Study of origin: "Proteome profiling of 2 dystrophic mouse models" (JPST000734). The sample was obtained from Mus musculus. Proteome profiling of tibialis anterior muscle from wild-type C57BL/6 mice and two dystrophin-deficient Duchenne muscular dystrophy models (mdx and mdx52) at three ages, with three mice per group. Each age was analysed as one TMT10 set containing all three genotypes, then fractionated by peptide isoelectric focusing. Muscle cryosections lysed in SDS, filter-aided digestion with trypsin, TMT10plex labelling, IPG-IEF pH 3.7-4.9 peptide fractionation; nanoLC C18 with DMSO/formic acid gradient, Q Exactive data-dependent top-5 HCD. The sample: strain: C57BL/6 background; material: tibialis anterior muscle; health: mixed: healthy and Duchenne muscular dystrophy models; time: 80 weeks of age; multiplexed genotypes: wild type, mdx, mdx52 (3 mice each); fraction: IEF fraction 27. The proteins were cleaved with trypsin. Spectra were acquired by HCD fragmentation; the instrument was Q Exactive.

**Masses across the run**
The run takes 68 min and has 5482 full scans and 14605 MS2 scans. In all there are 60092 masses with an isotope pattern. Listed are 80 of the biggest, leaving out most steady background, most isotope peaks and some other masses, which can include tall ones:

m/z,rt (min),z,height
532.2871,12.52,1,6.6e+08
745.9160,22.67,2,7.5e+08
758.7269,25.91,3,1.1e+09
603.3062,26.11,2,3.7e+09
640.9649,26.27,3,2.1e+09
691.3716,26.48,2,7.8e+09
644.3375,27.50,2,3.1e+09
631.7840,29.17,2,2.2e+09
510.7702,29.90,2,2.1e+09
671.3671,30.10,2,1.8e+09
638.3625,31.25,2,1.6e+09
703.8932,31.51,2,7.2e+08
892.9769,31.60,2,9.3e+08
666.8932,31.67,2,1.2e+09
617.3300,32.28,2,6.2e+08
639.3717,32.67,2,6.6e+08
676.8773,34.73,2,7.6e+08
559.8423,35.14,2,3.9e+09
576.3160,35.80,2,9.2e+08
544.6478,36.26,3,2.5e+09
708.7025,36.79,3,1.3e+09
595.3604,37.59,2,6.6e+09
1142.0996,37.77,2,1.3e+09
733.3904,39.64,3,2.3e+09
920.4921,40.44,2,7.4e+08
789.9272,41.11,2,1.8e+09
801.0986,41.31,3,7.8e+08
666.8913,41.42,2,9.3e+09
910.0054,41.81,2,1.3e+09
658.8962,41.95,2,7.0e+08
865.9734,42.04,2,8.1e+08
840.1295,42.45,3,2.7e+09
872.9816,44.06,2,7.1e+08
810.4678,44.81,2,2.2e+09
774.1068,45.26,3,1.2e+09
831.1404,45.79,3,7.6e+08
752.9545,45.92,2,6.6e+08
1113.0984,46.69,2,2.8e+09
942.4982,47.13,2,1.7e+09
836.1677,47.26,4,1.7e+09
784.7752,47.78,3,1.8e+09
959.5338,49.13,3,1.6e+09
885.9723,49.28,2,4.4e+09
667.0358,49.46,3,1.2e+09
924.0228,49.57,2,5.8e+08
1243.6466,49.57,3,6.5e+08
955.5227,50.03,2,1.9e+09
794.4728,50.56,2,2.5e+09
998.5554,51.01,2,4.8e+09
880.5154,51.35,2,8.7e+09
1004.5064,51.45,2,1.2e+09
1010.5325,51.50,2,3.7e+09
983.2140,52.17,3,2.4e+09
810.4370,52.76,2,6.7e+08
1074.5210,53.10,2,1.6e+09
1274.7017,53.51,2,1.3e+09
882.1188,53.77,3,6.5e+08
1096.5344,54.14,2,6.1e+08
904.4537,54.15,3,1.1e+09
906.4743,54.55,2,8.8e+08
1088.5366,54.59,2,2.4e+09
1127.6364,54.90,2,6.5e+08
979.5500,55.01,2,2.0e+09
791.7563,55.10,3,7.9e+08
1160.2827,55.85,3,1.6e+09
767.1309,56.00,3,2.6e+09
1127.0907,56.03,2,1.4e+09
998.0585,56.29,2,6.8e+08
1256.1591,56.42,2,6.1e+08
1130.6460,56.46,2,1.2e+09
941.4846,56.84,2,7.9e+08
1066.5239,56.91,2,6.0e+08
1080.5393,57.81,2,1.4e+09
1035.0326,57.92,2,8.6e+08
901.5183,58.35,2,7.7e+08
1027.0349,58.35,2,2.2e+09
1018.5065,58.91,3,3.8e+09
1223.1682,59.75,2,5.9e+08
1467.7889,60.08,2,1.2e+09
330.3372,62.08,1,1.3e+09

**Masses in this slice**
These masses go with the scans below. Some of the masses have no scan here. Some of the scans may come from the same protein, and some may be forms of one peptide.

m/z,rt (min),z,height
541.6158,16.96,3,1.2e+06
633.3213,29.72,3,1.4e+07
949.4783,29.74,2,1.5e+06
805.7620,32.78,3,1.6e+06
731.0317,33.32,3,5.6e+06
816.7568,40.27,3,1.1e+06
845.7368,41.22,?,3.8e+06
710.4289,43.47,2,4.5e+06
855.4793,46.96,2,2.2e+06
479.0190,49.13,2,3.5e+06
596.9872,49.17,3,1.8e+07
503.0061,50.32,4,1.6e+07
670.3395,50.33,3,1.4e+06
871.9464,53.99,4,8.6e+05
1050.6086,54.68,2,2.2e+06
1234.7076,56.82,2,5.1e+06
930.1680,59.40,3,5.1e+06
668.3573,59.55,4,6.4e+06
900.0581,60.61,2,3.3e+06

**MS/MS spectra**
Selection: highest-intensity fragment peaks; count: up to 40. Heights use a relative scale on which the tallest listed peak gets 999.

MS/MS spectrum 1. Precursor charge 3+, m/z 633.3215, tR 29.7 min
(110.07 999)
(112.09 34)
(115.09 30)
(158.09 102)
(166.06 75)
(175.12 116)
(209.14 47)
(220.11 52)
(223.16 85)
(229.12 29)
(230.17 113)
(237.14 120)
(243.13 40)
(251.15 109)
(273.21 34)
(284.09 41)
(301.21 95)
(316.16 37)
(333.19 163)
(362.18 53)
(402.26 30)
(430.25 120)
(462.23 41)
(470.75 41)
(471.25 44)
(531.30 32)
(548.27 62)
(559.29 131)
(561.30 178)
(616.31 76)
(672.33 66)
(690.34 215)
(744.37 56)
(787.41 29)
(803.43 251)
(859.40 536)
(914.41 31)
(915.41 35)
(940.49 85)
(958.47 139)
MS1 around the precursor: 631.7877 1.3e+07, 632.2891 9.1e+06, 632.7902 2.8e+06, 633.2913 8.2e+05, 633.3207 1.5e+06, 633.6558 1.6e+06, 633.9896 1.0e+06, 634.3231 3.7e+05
Leading candidate: [TMT6plex]-AEEGQDVHLEVETGR
ID confidence: 99%
Lower-ranked matches: nothing close
From: Obscurin-like protein 1 (Obsl1, D3YYU8)
Marked peaks: 110.07 = imm. H, 112.09 = imm. R-NH3, 158.09 = y1-NH3, 175.12 = y1, 209.14 = internal VH-CO, 223.16 = internal HL-CO, 229.12 = internal EV, 230.17 = intact tag, 237.14 = internal VH, 243.13 = internal LE, 251.15 = internal HL, 273.21 = a1, 301.21 = b1, 316.16 = y3-NH3, 333.19 = y3, 402.26 = a2, 430.25 = b2, 462.23 = y4, 470.75 = y8++, 471.25 = internal LEVE, 531.30 = a3, 548.27 = b8++, 559.29 = b3, 561.30 = y5, 616.31 = b4, 672.33 = y6-H2O, 690.34 = y6, 744.37 = b5, 803.43 = y7, 859.40 = b6, 940.49 = y8, 958.47 = b7

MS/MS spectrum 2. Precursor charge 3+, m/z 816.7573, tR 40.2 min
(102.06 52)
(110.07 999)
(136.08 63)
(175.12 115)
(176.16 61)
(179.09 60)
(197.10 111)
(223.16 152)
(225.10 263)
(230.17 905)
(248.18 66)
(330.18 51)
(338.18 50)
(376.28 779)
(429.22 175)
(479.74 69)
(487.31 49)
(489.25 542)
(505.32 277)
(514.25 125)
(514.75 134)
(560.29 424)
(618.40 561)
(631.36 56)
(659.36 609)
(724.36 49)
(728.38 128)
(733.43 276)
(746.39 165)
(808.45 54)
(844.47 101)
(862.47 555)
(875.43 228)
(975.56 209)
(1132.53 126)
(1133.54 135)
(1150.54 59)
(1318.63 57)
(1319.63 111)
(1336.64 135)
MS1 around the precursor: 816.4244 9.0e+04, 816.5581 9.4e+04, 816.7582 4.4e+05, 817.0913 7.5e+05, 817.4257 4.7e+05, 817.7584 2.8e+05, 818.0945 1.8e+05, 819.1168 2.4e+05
Leading candidate: [TMT6plex]-GSDAVSETSSVSHIEDLEK[TMT6plex]
ID confidence: 99%
Lower-ranked matches: nothing close
From: Pyridoxal-dependent decarboxylase domain-containing protein 1 (Pdxdc1, Q99K01)
Marked peaks: 102.06 = imm. E, 110.07 = imm. H, 197.10 = internal SH-CO, 225.10 = internal SH, 230.17 = intact tag, 338.18 = internal SHI, 376.28 = y1, 487.31 = y2-H2O, 489.25 = b3, 505.32 = y2, 560.29 = b4, 618.40 = y3, 631.36 = a5, 659.36 = b5, 728.38 = b6-H2O, 733.43 = y4, 746.39 = b6, 844.47 = y5-H2O, 862.47 = y5, 875.43 = b7, 975.56 = y6, 1132.53 = b10-H2O, 1133.54 = b10-H2O isotope, 1150.54 = b10, 1318.63 = b12-H2O, 1336.64 = b12

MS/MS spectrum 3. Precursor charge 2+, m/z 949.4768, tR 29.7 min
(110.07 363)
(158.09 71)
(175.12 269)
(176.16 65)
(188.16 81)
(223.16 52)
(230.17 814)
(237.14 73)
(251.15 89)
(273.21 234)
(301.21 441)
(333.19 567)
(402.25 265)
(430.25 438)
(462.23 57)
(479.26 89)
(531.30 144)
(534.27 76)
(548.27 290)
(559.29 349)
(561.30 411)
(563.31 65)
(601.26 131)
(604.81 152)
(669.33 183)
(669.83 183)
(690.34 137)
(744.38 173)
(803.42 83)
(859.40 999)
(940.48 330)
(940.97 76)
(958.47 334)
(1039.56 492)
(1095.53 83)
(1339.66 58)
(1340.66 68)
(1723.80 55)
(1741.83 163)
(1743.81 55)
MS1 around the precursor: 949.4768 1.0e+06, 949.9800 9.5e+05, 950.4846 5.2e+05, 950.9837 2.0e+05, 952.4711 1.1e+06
The same neutral mass as scan 1, at another charge and at about the same time. Shared peaks include scan 1's b8++, y1, y3, y4, y5, y6, y7 and y8.
Leading candidate: [TMT6plex]-AEEGQDVHLEVETGR
ID confidence: 99%
Lower-ranked matches: nothing close
From: Obscurin-like protein 1 (Obsl1, D3YYU8)
Marked peaks: 110.07 = imm. H, 158.09 = y1-NH3, 175.12 = y1, 223.16 = internal HL-CO, 230.17 = intact tag, 237.14 = internal VH, 251.15 = internal HL, 273.21 = a1, 301.21 = b1, 333.19 = y3, 402.25 = a2, 430.25 = b2, 462.23 = y4, 479.26 = internal VHLE, 531.30 = a3, 548.27 = b8++, 559.29 = b3, 561.30 = y5, 604.81 = b9++, 669.33 = b10++, 669.83 = b10++ isotope, 690.34 = y6, 744.38 = b5, 803.42 = y7, 859.40 = b6, 940.48 = y8, 940.97 = prec-NH3++, 958.47 = b7, 1039.56 = y9, 1095.53 = b8, 1339.66 = y12, 1340.66 = y12 isotope

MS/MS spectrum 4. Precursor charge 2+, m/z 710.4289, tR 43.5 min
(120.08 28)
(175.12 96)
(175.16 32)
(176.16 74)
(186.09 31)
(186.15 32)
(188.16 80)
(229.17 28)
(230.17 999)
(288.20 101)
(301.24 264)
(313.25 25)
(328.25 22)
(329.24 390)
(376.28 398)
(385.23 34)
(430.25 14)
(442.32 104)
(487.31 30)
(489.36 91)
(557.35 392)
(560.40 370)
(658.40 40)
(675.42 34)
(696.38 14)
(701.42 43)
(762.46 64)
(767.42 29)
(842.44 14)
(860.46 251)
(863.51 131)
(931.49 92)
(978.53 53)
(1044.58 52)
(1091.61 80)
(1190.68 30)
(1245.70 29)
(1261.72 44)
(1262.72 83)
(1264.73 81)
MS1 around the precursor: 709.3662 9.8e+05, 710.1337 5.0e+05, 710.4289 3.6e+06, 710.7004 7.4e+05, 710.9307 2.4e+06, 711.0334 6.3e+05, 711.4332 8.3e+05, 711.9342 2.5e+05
Leading candidate: [TMT6plex]-VLDTSDALK[TMT6plex]
ID confidence: 99%
Lower-ranked matches: nothing close
From: Dual E2 ubiquitin-conjugating enzyme/E3 ubiquitin-protein ligase BIRC6 (Birc6, O88738)
Marked peaks: 230.17 = intact tag, 301.24 = a1, 329.24 = b1, 376.28 = y1, 442.32 = b2, 489.36 = y2, 557.35 = b3, 560.40 = y3, 658.40 = b4, 675.42 = y4, 701.42 = prec-H2O++, 762.46 = y5, 842.44 = b6-H2O, 860.46 = b6, 863.51 = y6, 931.49 = b7, 978.53 = y7, 1044.58 = b8, 1091.61 = y8

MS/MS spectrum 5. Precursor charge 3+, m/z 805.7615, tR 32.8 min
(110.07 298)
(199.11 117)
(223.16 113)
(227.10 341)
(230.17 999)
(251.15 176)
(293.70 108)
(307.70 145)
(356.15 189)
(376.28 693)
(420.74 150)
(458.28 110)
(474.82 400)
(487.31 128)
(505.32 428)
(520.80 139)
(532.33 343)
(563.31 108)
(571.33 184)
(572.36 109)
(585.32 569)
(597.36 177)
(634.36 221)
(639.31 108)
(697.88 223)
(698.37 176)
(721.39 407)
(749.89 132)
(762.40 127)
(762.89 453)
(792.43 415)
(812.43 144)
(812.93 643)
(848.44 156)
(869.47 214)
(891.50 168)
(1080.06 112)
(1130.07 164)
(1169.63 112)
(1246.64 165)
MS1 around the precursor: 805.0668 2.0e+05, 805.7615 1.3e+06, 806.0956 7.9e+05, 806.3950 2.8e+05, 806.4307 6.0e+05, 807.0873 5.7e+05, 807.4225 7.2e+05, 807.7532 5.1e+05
Leading candidate: [TMT6plex]-K[Succinyl]RPEVTEPEEVASEEK[TMT6plex]
ID confidence: 90%
Lower-ranked matches: nothing close
From: Monocarboxylate transporter 4 (Slc16a3, P57787)
Marked peaks: 199.11 = internal PE-CO, 227.10 = internal PE, 230.17 = intact tag, 307.70 = b2++, 356.15 = internal EPE, 376.28 = y1, 420.74 = b4++, 458.28 = b1, 487.31 = y2-H2O, 505.32 = y2, 520.80 = b6++, 585.32 = b7++, 597.36 = b2-NH3, 634.36 = y3, 698.37 = b9++, 721.39 = y4, 762.89 = b10++, 792.43 = y5, 812.43 = b11++, 891.50 = y6, 1169.63 = b7, 1246.64 = y9

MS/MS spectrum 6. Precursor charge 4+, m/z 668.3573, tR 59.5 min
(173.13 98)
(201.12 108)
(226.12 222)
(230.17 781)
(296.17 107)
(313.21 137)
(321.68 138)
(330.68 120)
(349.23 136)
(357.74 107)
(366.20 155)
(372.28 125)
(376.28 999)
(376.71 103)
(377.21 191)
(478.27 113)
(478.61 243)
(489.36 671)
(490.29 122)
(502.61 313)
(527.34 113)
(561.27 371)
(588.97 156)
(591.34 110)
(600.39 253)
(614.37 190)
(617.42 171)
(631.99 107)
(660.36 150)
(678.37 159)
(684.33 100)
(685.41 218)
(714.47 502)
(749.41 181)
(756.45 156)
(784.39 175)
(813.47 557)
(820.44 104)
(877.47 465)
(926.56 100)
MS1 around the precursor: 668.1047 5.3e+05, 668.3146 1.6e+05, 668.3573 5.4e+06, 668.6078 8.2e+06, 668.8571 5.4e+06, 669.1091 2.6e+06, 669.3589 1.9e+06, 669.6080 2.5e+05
Leading candidate: [TMT6plex]-M[Oxidation]ITSAAGIISLLDEEEPQLK[TMT6plex] with a calcium ion in place of two protons (+37.947 Da) (unlocalised)
ID confidence: 90%
Lower-ranked matches: nothing close
From: 26S proteasome non-ATPase regulatory subunit 1 (Psmd1, Q3TXS7)
Marked peaks: 173.13 = internal IS-CO, 201.12 = internal IS, 226.12 = internal PQ, 230.17 = intact tag, 349.23 = y4-NH3++, 357.74 = y4++, 376.28 = y1, 377.21 = b1, 489.36 = y2, 490.29 = b2, 527.34 = b3-CH4SO, 561.27 = y7-H2O++, 591.34 = b3, 600.39 = y3-NH3, 614.37 = b4-CH4SO, 617.42 = y3, 660.36 = b4-H2O, 678.37 = b4, 684.33 = y9++, 685.41 = b5-CH4SO, 714.47 = y4, 749.41 = b5, 756.45 = b6-CH4SO, 784.39 = y11++, 813.47 = b7-CH4SO, 820.44 = b6, 877.47 = b7, 926.56 = b8-CH4SO

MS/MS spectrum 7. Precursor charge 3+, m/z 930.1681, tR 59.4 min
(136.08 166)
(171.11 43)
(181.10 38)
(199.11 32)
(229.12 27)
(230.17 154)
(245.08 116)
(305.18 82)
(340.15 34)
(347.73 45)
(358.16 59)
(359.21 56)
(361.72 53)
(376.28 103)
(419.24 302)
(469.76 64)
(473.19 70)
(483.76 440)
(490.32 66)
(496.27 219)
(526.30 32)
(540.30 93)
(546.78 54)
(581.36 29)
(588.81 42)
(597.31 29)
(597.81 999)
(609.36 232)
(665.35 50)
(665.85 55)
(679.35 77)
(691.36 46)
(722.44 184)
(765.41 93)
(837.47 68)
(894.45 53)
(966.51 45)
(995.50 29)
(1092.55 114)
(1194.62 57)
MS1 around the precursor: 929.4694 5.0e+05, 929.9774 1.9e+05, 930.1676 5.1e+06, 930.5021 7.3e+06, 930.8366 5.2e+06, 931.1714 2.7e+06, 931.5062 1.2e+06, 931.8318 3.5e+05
Leading candidate: [TMT6plex]-EHLIDELDYILLPTEGW[Dioxidation]NK[TMT6plex]
ID confidence: 90%
Lower-ranked matches: nothing close
From: Ubiquitin carboxyl-terminal hydrolase 15 (Usp15, Q8R5H1)
Marked peaks: 136.08 = imm. Y, 171.11 = internal PT-CO, 181.10 = internal PT-H2O, 199.11 = internal PT, 229.12 = internal ID, 230.17 = intact tag, 245.08 = internal DE, 305.18 = b3++, 340.15 = internal IDE-H2O, 358.16 = internal IDE, 359.21 = b1, 361.72 = b4++, 376.28 = y1, 419.24 = b5++, 473.19 = internal DELD, 483.76 = b6++, 490.32 = y2, 496.27 = b2, 540.30 = b7++, 546.78 = y7++, 581.36 = a3, 588.81 = b8-H2O++, 597.81 = b8++, 609.36 = b3, 679.35 = b9++, 691.36 = y3-NH3, 722.44 = b4, 765.41 = y4, 837.47 = b5, 894.45 = y5, 966.51 = b6, 995.50 = y6, 1092.55 = y7, 1194.62 = b8

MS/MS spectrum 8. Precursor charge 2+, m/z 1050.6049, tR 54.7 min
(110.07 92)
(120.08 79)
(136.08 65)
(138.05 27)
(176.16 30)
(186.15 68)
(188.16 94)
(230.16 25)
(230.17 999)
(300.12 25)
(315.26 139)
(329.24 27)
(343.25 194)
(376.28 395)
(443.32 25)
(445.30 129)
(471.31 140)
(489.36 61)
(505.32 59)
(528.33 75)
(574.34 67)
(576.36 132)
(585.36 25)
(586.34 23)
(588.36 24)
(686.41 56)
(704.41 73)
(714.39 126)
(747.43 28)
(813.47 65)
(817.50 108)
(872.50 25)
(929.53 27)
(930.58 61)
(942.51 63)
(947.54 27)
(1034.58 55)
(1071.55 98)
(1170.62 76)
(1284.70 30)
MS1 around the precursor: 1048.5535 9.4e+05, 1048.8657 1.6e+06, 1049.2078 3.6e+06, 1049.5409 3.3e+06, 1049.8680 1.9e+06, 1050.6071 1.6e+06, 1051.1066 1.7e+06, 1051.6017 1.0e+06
Leading candidate: [TMT6plex]-LQGGEVEEVILQAEK[TMT6plex]
ID confidence: 99%
Lower-ranked matches: nothing close
From: NADH dehydrogenase [ubiquinone] 1 alpha subcomplex subunit 5 (Ndufa5, Q9CPP6)
Marked peaks: 230.17 = intact tag, 315.26 = a1, 343.25 = b1, 376.28 = y1, 443.32 = a2, 471.31 = b2, 505.32 = y2, 528.33 = b3, 576.36 = y3, 585.36 = b4, 686.41 = y4-H2O, 704.41 = y4, 714.39 = b5, 813.47 = b6, 817.50 = y5, 930.58 = y6, 942.51 = b7, 1071.55 = b8, 1170.62 = b9

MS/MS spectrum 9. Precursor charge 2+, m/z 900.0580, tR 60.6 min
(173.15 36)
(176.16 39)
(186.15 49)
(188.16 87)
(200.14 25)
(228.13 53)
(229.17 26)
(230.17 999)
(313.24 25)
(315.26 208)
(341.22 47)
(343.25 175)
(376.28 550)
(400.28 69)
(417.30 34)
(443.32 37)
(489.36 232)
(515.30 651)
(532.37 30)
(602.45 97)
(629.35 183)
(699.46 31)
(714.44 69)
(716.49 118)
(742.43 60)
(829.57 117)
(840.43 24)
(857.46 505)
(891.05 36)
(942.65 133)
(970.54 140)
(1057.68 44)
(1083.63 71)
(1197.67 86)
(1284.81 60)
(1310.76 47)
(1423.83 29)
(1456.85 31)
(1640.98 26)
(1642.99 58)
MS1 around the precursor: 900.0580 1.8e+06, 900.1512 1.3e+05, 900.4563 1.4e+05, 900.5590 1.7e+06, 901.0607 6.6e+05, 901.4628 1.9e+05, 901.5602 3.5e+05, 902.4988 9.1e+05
Leading candidate: [TMT6plex]-IGDNLDILNLLK[TMT6plex]
ID confidence: 99%
Lower-ranked matches: nothing close
From: Uveal autoantigen with coiled-coil domains and ankyrin repeats (Uaca, Q8CGB3)
Marked peaks: 200.14 = internal NL-CO, 228.13 = internal NL, 230.17 = intact tag, 315.26 = a1, 341.22 = internal ILN, 343.25 = b1, 376.28 = y1, 400.28 = b2, 489.36 = y2, 515.30 = b3, 602.45 = y3, 629.35 = b4, 699.46 = y4-NH3, 714.44 = a5, 716.49 = y4, 742.43 = b5, 829.57 = y5, 840.43 = b6-NH3, 857.46 = b6, 891.05 = prec-H2O++, 942.65 = y6, 970.54 = b7, 1057.68 = y7, 1083.63 = b8, 1197.67 = b9, 1284.81 = y9, 1310.76 = b10, 1423.83 = b11, 1456.85 = y11

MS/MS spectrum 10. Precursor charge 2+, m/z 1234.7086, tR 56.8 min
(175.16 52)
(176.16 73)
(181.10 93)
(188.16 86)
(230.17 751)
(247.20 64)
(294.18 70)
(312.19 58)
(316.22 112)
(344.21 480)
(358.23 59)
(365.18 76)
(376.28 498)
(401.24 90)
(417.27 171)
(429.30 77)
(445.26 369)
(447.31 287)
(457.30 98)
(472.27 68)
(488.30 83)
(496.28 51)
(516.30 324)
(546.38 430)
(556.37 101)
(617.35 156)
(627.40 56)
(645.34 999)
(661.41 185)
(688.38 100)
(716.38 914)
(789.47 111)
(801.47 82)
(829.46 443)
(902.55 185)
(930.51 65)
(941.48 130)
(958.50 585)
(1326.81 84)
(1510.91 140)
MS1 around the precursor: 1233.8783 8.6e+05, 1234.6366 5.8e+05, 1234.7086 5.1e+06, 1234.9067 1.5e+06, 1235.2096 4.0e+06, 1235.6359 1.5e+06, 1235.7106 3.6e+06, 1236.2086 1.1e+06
Leading candidate: [TMT6plex]-NTAEALEPSPTLILQDVAK[TMT6plex]
ID confidence: 99%
Lower-ranked matches: nothing close
From: Tumor-associated glycoprotein E4 (Pvr, Q60977)
Marked peaks: 230.17 = intact tag, 294.18 = internal PTL-H2O, 312.19 = internal PTL, 316.22 = a1, 344.21 = b1, 376.28 = y1, 417.27 = a2, 429.30 = y2-H2O, 445.26 = b2, 447.31 = y2, 488.30 = a3, 496.28 = internal PSPTL, 516.30 = b3, 546.38 = y3, 617.35 = a4, 645.34 = b4, 661.41 = y4, 688.38 = a5, 716.38 = b5, 789.47 = y5, 801.47 = a6, 829.46 = b6, 902.55 = y6, 930.51 = a7, 941.48 = b7-NH3, 958.50 = b7, 1326.81 = y10, 1510.91 = y12

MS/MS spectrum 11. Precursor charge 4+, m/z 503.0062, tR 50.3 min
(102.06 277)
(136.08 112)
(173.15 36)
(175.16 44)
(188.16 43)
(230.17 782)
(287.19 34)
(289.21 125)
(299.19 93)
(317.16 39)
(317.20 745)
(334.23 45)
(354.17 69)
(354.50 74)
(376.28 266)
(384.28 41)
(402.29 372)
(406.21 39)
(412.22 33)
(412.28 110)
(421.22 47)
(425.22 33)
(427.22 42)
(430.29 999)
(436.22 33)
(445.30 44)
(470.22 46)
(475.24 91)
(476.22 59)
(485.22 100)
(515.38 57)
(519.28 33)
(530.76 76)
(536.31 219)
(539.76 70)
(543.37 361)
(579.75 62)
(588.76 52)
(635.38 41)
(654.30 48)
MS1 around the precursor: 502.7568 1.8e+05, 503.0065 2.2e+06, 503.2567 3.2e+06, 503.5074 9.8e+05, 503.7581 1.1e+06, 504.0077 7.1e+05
Leading candidate: [TMT6plex]-SILEGSDEYLVC[Carbamidomethyl]K[TMT6plex] + a calcium ion in place of two protons (+37.947 Da) (site open)
ID confidence: 90%
Lower-ranked matches: nothing close
From: Immunoglobulin heavy constant mu (Ighm, P01872)
Marked peaks: 102.06 = imm. E, 136.08 = imm. Y, 230.17 = intact tag, 289.21 = a1, 317.20 = b1, 376.28 = y1, 402.29 = a2, 412.28 = b2-H2O, 430.29 = b2, 515.38 = a3, 519.28 = y2-NH3, 530.76 = y6-H2O++, 536.31 = y2, 539.76 = y6++, 543.37 = b3, 588.76 = y7-NH3++, 635.38 = y3

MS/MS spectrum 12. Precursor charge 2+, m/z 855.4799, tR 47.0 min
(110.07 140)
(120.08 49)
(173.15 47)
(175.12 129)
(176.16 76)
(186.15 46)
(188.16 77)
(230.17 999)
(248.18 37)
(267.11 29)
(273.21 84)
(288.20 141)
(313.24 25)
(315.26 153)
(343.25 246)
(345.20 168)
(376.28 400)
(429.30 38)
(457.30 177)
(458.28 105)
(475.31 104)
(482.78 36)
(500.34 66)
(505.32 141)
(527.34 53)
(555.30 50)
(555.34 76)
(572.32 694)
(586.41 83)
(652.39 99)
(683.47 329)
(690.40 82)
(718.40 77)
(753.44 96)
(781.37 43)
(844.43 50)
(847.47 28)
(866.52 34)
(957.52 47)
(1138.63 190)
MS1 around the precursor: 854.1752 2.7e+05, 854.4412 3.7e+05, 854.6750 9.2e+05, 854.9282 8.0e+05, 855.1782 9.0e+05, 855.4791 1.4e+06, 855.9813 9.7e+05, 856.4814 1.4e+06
Leading candidate: [TMT6plex]-LNDGSQITFEK[TMT6plex]
ID confidence: 99%
Lower-ranked matches: nothing close
From: Apoptosis-inducing factor 1, mitochondrial (Aifm1, Q9Z0X1)
Marked peaks: 120.08 = imm. F, 230.17 = intact tag, 315.26 = a1, 343.25 = b1, 376.28 = y1, 429.30 = a2, 457.30 = b2, 505.32 = y2, 555.30 = b3-NH3, 572.32 = b3, 652.39 = y3, 753.44 = y4, 844.43 = b6, 866.52 = y5, 957.52 = b7, 1138.63 = y8
Probable co-eluting peptide: [TMT6plex]-DPIYPPDPPIK[TMT6plex], 2+, precursor 855.50. Ions: 555.34 = b3, 586.41 = y3, 683.47 = y4, 718.40 = b4

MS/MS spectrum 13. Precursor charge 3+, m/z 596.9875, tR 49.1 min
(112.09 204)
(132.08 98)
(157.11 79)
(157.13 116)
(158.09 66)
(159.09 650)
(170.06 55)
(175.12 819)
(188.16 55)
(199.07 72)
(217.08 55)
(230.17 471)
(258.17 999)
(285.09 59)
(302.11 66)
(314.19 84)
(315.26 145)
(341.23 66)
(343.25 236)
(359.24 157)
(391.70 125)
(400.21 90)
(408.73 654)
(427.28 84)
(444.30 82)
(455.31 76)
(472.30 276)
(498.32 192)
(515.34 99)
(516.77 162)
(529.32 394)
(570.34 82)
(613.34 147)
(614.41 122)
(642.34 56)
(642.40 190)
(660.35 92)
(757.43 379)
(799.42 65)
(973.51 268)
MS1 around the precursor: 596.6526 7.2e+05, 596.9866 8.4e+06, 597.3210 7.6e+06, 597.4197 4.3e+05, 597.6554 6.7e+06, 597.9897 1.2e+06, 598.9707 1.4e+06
Leading candidate: [TMT6plex]-LEGLDTDWDALRR
ID confidence: 99%
Lower-ranked matches: nothing close
From: Spectrin beta chain, erythrocytic (Sptb, P15508)
Marked peaks: 112.09 = imm. R-NH3, 157.11 = y1-H2O, 158.09 = y1-NH3, 159.09 = imm. W, 175.12 = y1, 199.07 = internal DT-H2O, 217.08 = internal DT, 230.17 = intact tag, 258.17 = y4++, 302.11 = internal DW, 314.19 = y2-NH3, 315.26 = a1, 341.23 = internal ALR, 343.25 = b1, 400.21 = y6-NH3++, 408.73 = y6++, 427.28 = y3-NH3, 444.30 = y3, 472.30 = b2, 498.32 = y4-NH3, 515.34 = y4, 516.77 = y8++, 529.32 = b3, 613.34 = y5-NH3, 614.41 = a4, 642.40 = b4, 757.43 = b5, 799.42 = y6-NH3, 973.51 = b7

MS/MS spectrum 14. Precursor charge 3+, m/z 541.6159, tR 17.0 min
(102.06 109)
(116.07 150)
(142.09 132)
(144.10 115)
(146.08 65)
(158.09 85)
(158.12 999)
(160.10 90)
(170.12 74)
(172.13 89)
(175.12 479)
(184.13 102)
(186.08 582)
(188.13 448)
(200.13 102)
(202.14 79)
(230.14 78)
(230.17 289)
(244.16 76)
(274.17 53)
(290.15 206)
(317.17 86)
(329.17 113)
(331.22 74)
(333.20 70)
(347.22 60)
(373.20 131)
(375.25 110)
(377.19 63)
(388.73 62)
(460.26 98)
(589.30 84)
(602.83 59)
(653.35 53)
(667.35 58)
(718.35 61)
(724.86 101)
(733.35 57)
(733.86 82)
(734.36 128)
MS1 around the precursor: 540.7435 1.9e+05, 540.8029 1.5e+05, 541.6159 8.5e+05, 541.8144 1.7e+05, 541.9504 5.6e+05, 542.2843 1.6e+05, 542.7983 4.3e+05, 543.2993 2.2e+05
Leading candidate: [TMT6plex]-TEEEEK[TMT6plex]EDR
ID confidence: 99%
Lower-ranked matches: nothing close
From: ATP-dependent RNA helicase DDX19A (Ddx19a, Q61655)
Marked peaks: 102.06 = imm. E, 158.09 = y1-NH3, 175.12 = y1, 230.17 = intact tag, 290.15 = y2, 331.22 = b1, 388.73 = y4++, 460.26 = b2, 589.30 = b3, 602.83 = b6++, 667.35 = b7++, 718.35 = b4, 724.86 = b8++

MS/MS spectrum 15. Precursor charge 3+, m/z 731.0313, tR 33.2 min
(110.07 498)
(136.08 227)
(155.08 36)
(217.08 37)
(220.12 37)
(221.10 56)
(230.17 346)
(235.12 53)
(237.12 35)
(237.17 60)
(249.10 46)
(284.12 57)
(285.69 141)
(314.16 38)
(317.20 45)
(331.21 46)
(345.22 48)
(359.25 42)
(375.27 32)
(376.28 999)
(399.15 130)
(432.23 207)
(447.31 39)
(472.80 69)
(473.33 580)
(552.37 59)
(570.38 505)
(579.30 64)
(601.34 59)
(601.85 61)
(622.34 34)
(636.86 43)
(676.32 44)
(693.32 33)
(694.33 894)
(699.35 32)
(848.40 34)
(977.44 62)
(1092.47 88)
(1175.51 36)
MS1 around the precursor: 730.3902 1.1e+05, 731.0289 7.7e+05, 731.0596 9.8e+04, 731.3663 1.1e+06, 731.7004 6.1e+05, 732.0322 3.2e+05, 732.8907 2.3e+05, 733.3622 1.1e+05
Leading candidate: [TMT6plex]-SDFDPGQ[Deamidated]DTYQHPPK[TMT6plex]
ID confidence: 99%
Lower-ranked matches: nothing close
From: Aconitate hydratase, mitochondrial (Aco2, Q99KI0)
Marked peaks: 110.07 = imm. H, 136.08 = imm. Y, 155.08 = internal PG, 217.08 = internal DT, 230.17 = intact tag, 235.12 = internal HP, 237.17 = y2++, 284.12 = internal PGQ[Deamidated], 285.69 = y3++, 317.20 = b1, 359.25 = y1-NH3, 376.28 = y1, 399.15 = internal DPGQ[Deamidated], 432.23 = b2, 473.33 = y2, 552.37 = y3-H2O, 570.38 = y3, 579.30 = b3, 676.32 = b4-H2O, 694.33 = b4, 848.40 = b6, 977.44 = b7, 1092.47 = b8, 1175.51 = b9-H2O

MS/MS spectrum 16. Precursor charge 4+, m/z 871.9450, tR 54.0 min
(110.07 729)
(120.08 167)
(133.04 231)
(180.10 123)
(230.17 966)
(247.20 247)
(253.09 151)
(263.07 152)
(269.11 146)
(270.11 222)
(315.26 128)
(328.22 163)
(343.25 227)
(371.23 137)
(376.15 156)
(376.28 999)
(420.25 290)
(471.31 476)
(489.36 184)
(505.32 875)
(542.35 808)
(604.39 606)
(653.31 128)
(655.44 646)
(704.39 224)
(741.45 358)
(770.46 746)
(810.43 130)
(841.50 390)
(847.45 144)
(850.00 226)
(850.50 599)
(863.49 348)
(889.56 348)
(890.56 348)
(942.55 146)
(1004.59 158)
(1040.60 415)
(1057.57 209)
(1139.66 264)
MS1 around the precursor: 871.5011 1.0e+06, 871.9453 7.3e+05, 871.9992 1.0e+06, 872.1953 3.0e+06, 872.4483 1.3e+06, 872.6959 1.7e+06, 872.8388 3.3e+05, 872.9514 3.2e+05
Leading candidate: [TMT6plex]-IQAIDATDSC[Carbamidomethyl]IM[Oxidation]DIGLDHMVGLEHVEK[TMT6plex]
ID confidence: 85%
Lower-ranked matches: [TMT6plex]-IQAIDATDSC[Carbamidomethyl]IMDIGLDHM[Oxidation]VGLEHVEK[TMT6plex] (10%)
From: ATP synthase subunit s, mitochondrial (Dmac2l, Q9CRA7)
Marked peaks (first sequence): 110.07 = imm. H, 133.04 = imm. C(cam), 230.17 = intact tag, 253.09 = internal DH, 263.07 = internal M[Oxidation]D, 269.11 = internal HM, 315.26 = a1, 343.25 = b1, 371.23 = y4++, 376.15 = internal IM[Oxidation]D, 376.28 = y1, 471.31 = b2, 505.32 = y2, 542.35 = b3, 604.39 = y3, 655.44 = b4, 704.39 = y10++, 741.45 = y4, 770.46 = b5, 841.50 = b6, 942.55 = b7, 1040.60 = y7, 1057.57 = b8, 1139.66 = y8

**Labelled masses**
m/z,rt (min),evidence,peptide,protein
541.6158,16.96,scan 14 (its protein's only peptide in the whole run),[TMT6plex]-TEEEEK[TMT6plex]EDR,Ddx19a (rests on one peptide)
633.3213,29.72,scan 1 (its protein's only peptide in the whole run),[TMT6plex]-AEEGQDVHLEVETGR,Obsl1 (rests on one peptide)
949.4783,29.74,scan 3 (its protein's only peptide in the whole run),[TMT6plex]-AEEGQDVHLEVETGR,Obsl1 (rests on one peptide)
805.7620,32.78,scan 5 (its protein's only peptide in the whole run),[TMT6plex]-K[Succinyl]RPEVTEPEEVASEEK[TMT6plex],Slc16a3 (rests on one peptide)
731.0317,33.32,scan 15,[TMT6plex]-SDFDPGQ[Deamidated]DTYQHPPK[TMT6plex],Aco2
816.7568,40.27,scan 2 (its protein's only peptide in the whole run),[TMT6plex]-GSDAVSETSSVSHIEDLEK[TMT6plex],Pdxdc1 (rests on one peptide)
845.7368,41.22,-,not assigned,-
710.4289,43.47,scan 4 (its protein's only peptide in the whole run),[TMT6plex]-VLDTSDALK[TMT6plex],Birc6 (rests on one peptide)
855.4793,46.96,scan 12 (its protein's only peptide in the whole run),[TMT6plex]-LNDGSQITFEK[TMT6plex],Aifm1 (rests on one peptide)
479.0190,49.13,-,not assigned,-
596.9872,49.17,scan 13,[TMT6plex]-LEGLDTDWDALRR,Sptb
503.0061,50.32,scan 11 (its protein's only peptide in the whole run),"[TMT6plex]-SILEGSDEYLVC[Carbamidomethyl]K[TMT6plex] and a calcium ion in place of two protons (+37.947 Da), position not fixed by the fragments",Ighm (rests on one peptide)
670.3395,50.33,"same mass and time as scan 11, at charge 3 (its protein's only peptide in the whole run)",[TMT6plex]-SILEGSDEYLVC[Carbamidomethyl]K[TMT6plex] with a calcium ion in place of two protons (+37.947 Da); the site is not settled,Ighm (rests on one peptide)
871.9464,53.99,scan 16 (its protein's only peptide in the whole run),[TMT6plex]-IQAIDATDSC[Carbamidomethyl]IM[Oxidation]DIGLDHMVGLEHVEK[TMT6plex] (site uncertain),Dmac2l (rests on one peptide)
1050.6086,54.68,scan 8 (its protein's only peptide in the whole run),[TMT6plex]-LQGGEVEEVILQAEK[TMT6plex],Ndufa5 (rests on one peptide)
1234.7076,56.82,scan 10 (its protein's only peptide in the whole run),[TMT6plex]-NTAEALEPSPTLILQDVAK[TMT6plex],Pvr (rests on one peptide)
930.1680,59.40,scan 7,[TMT6plex]-EHLIDELDYILLPTEGW[Dioxidation]NK[TMT6plex],Usp15
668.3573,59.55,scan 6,[TMT6plex]-M[Oxidation]ITSAAGIISLLDEEEPQLK[TMT6plex] + a calcium ion in place of two protons (+37.947 Da) (site open),Psmd1
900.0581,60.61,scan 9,[TMT6plex]-IGDNLDILNLLK[TMT6plex],Uaca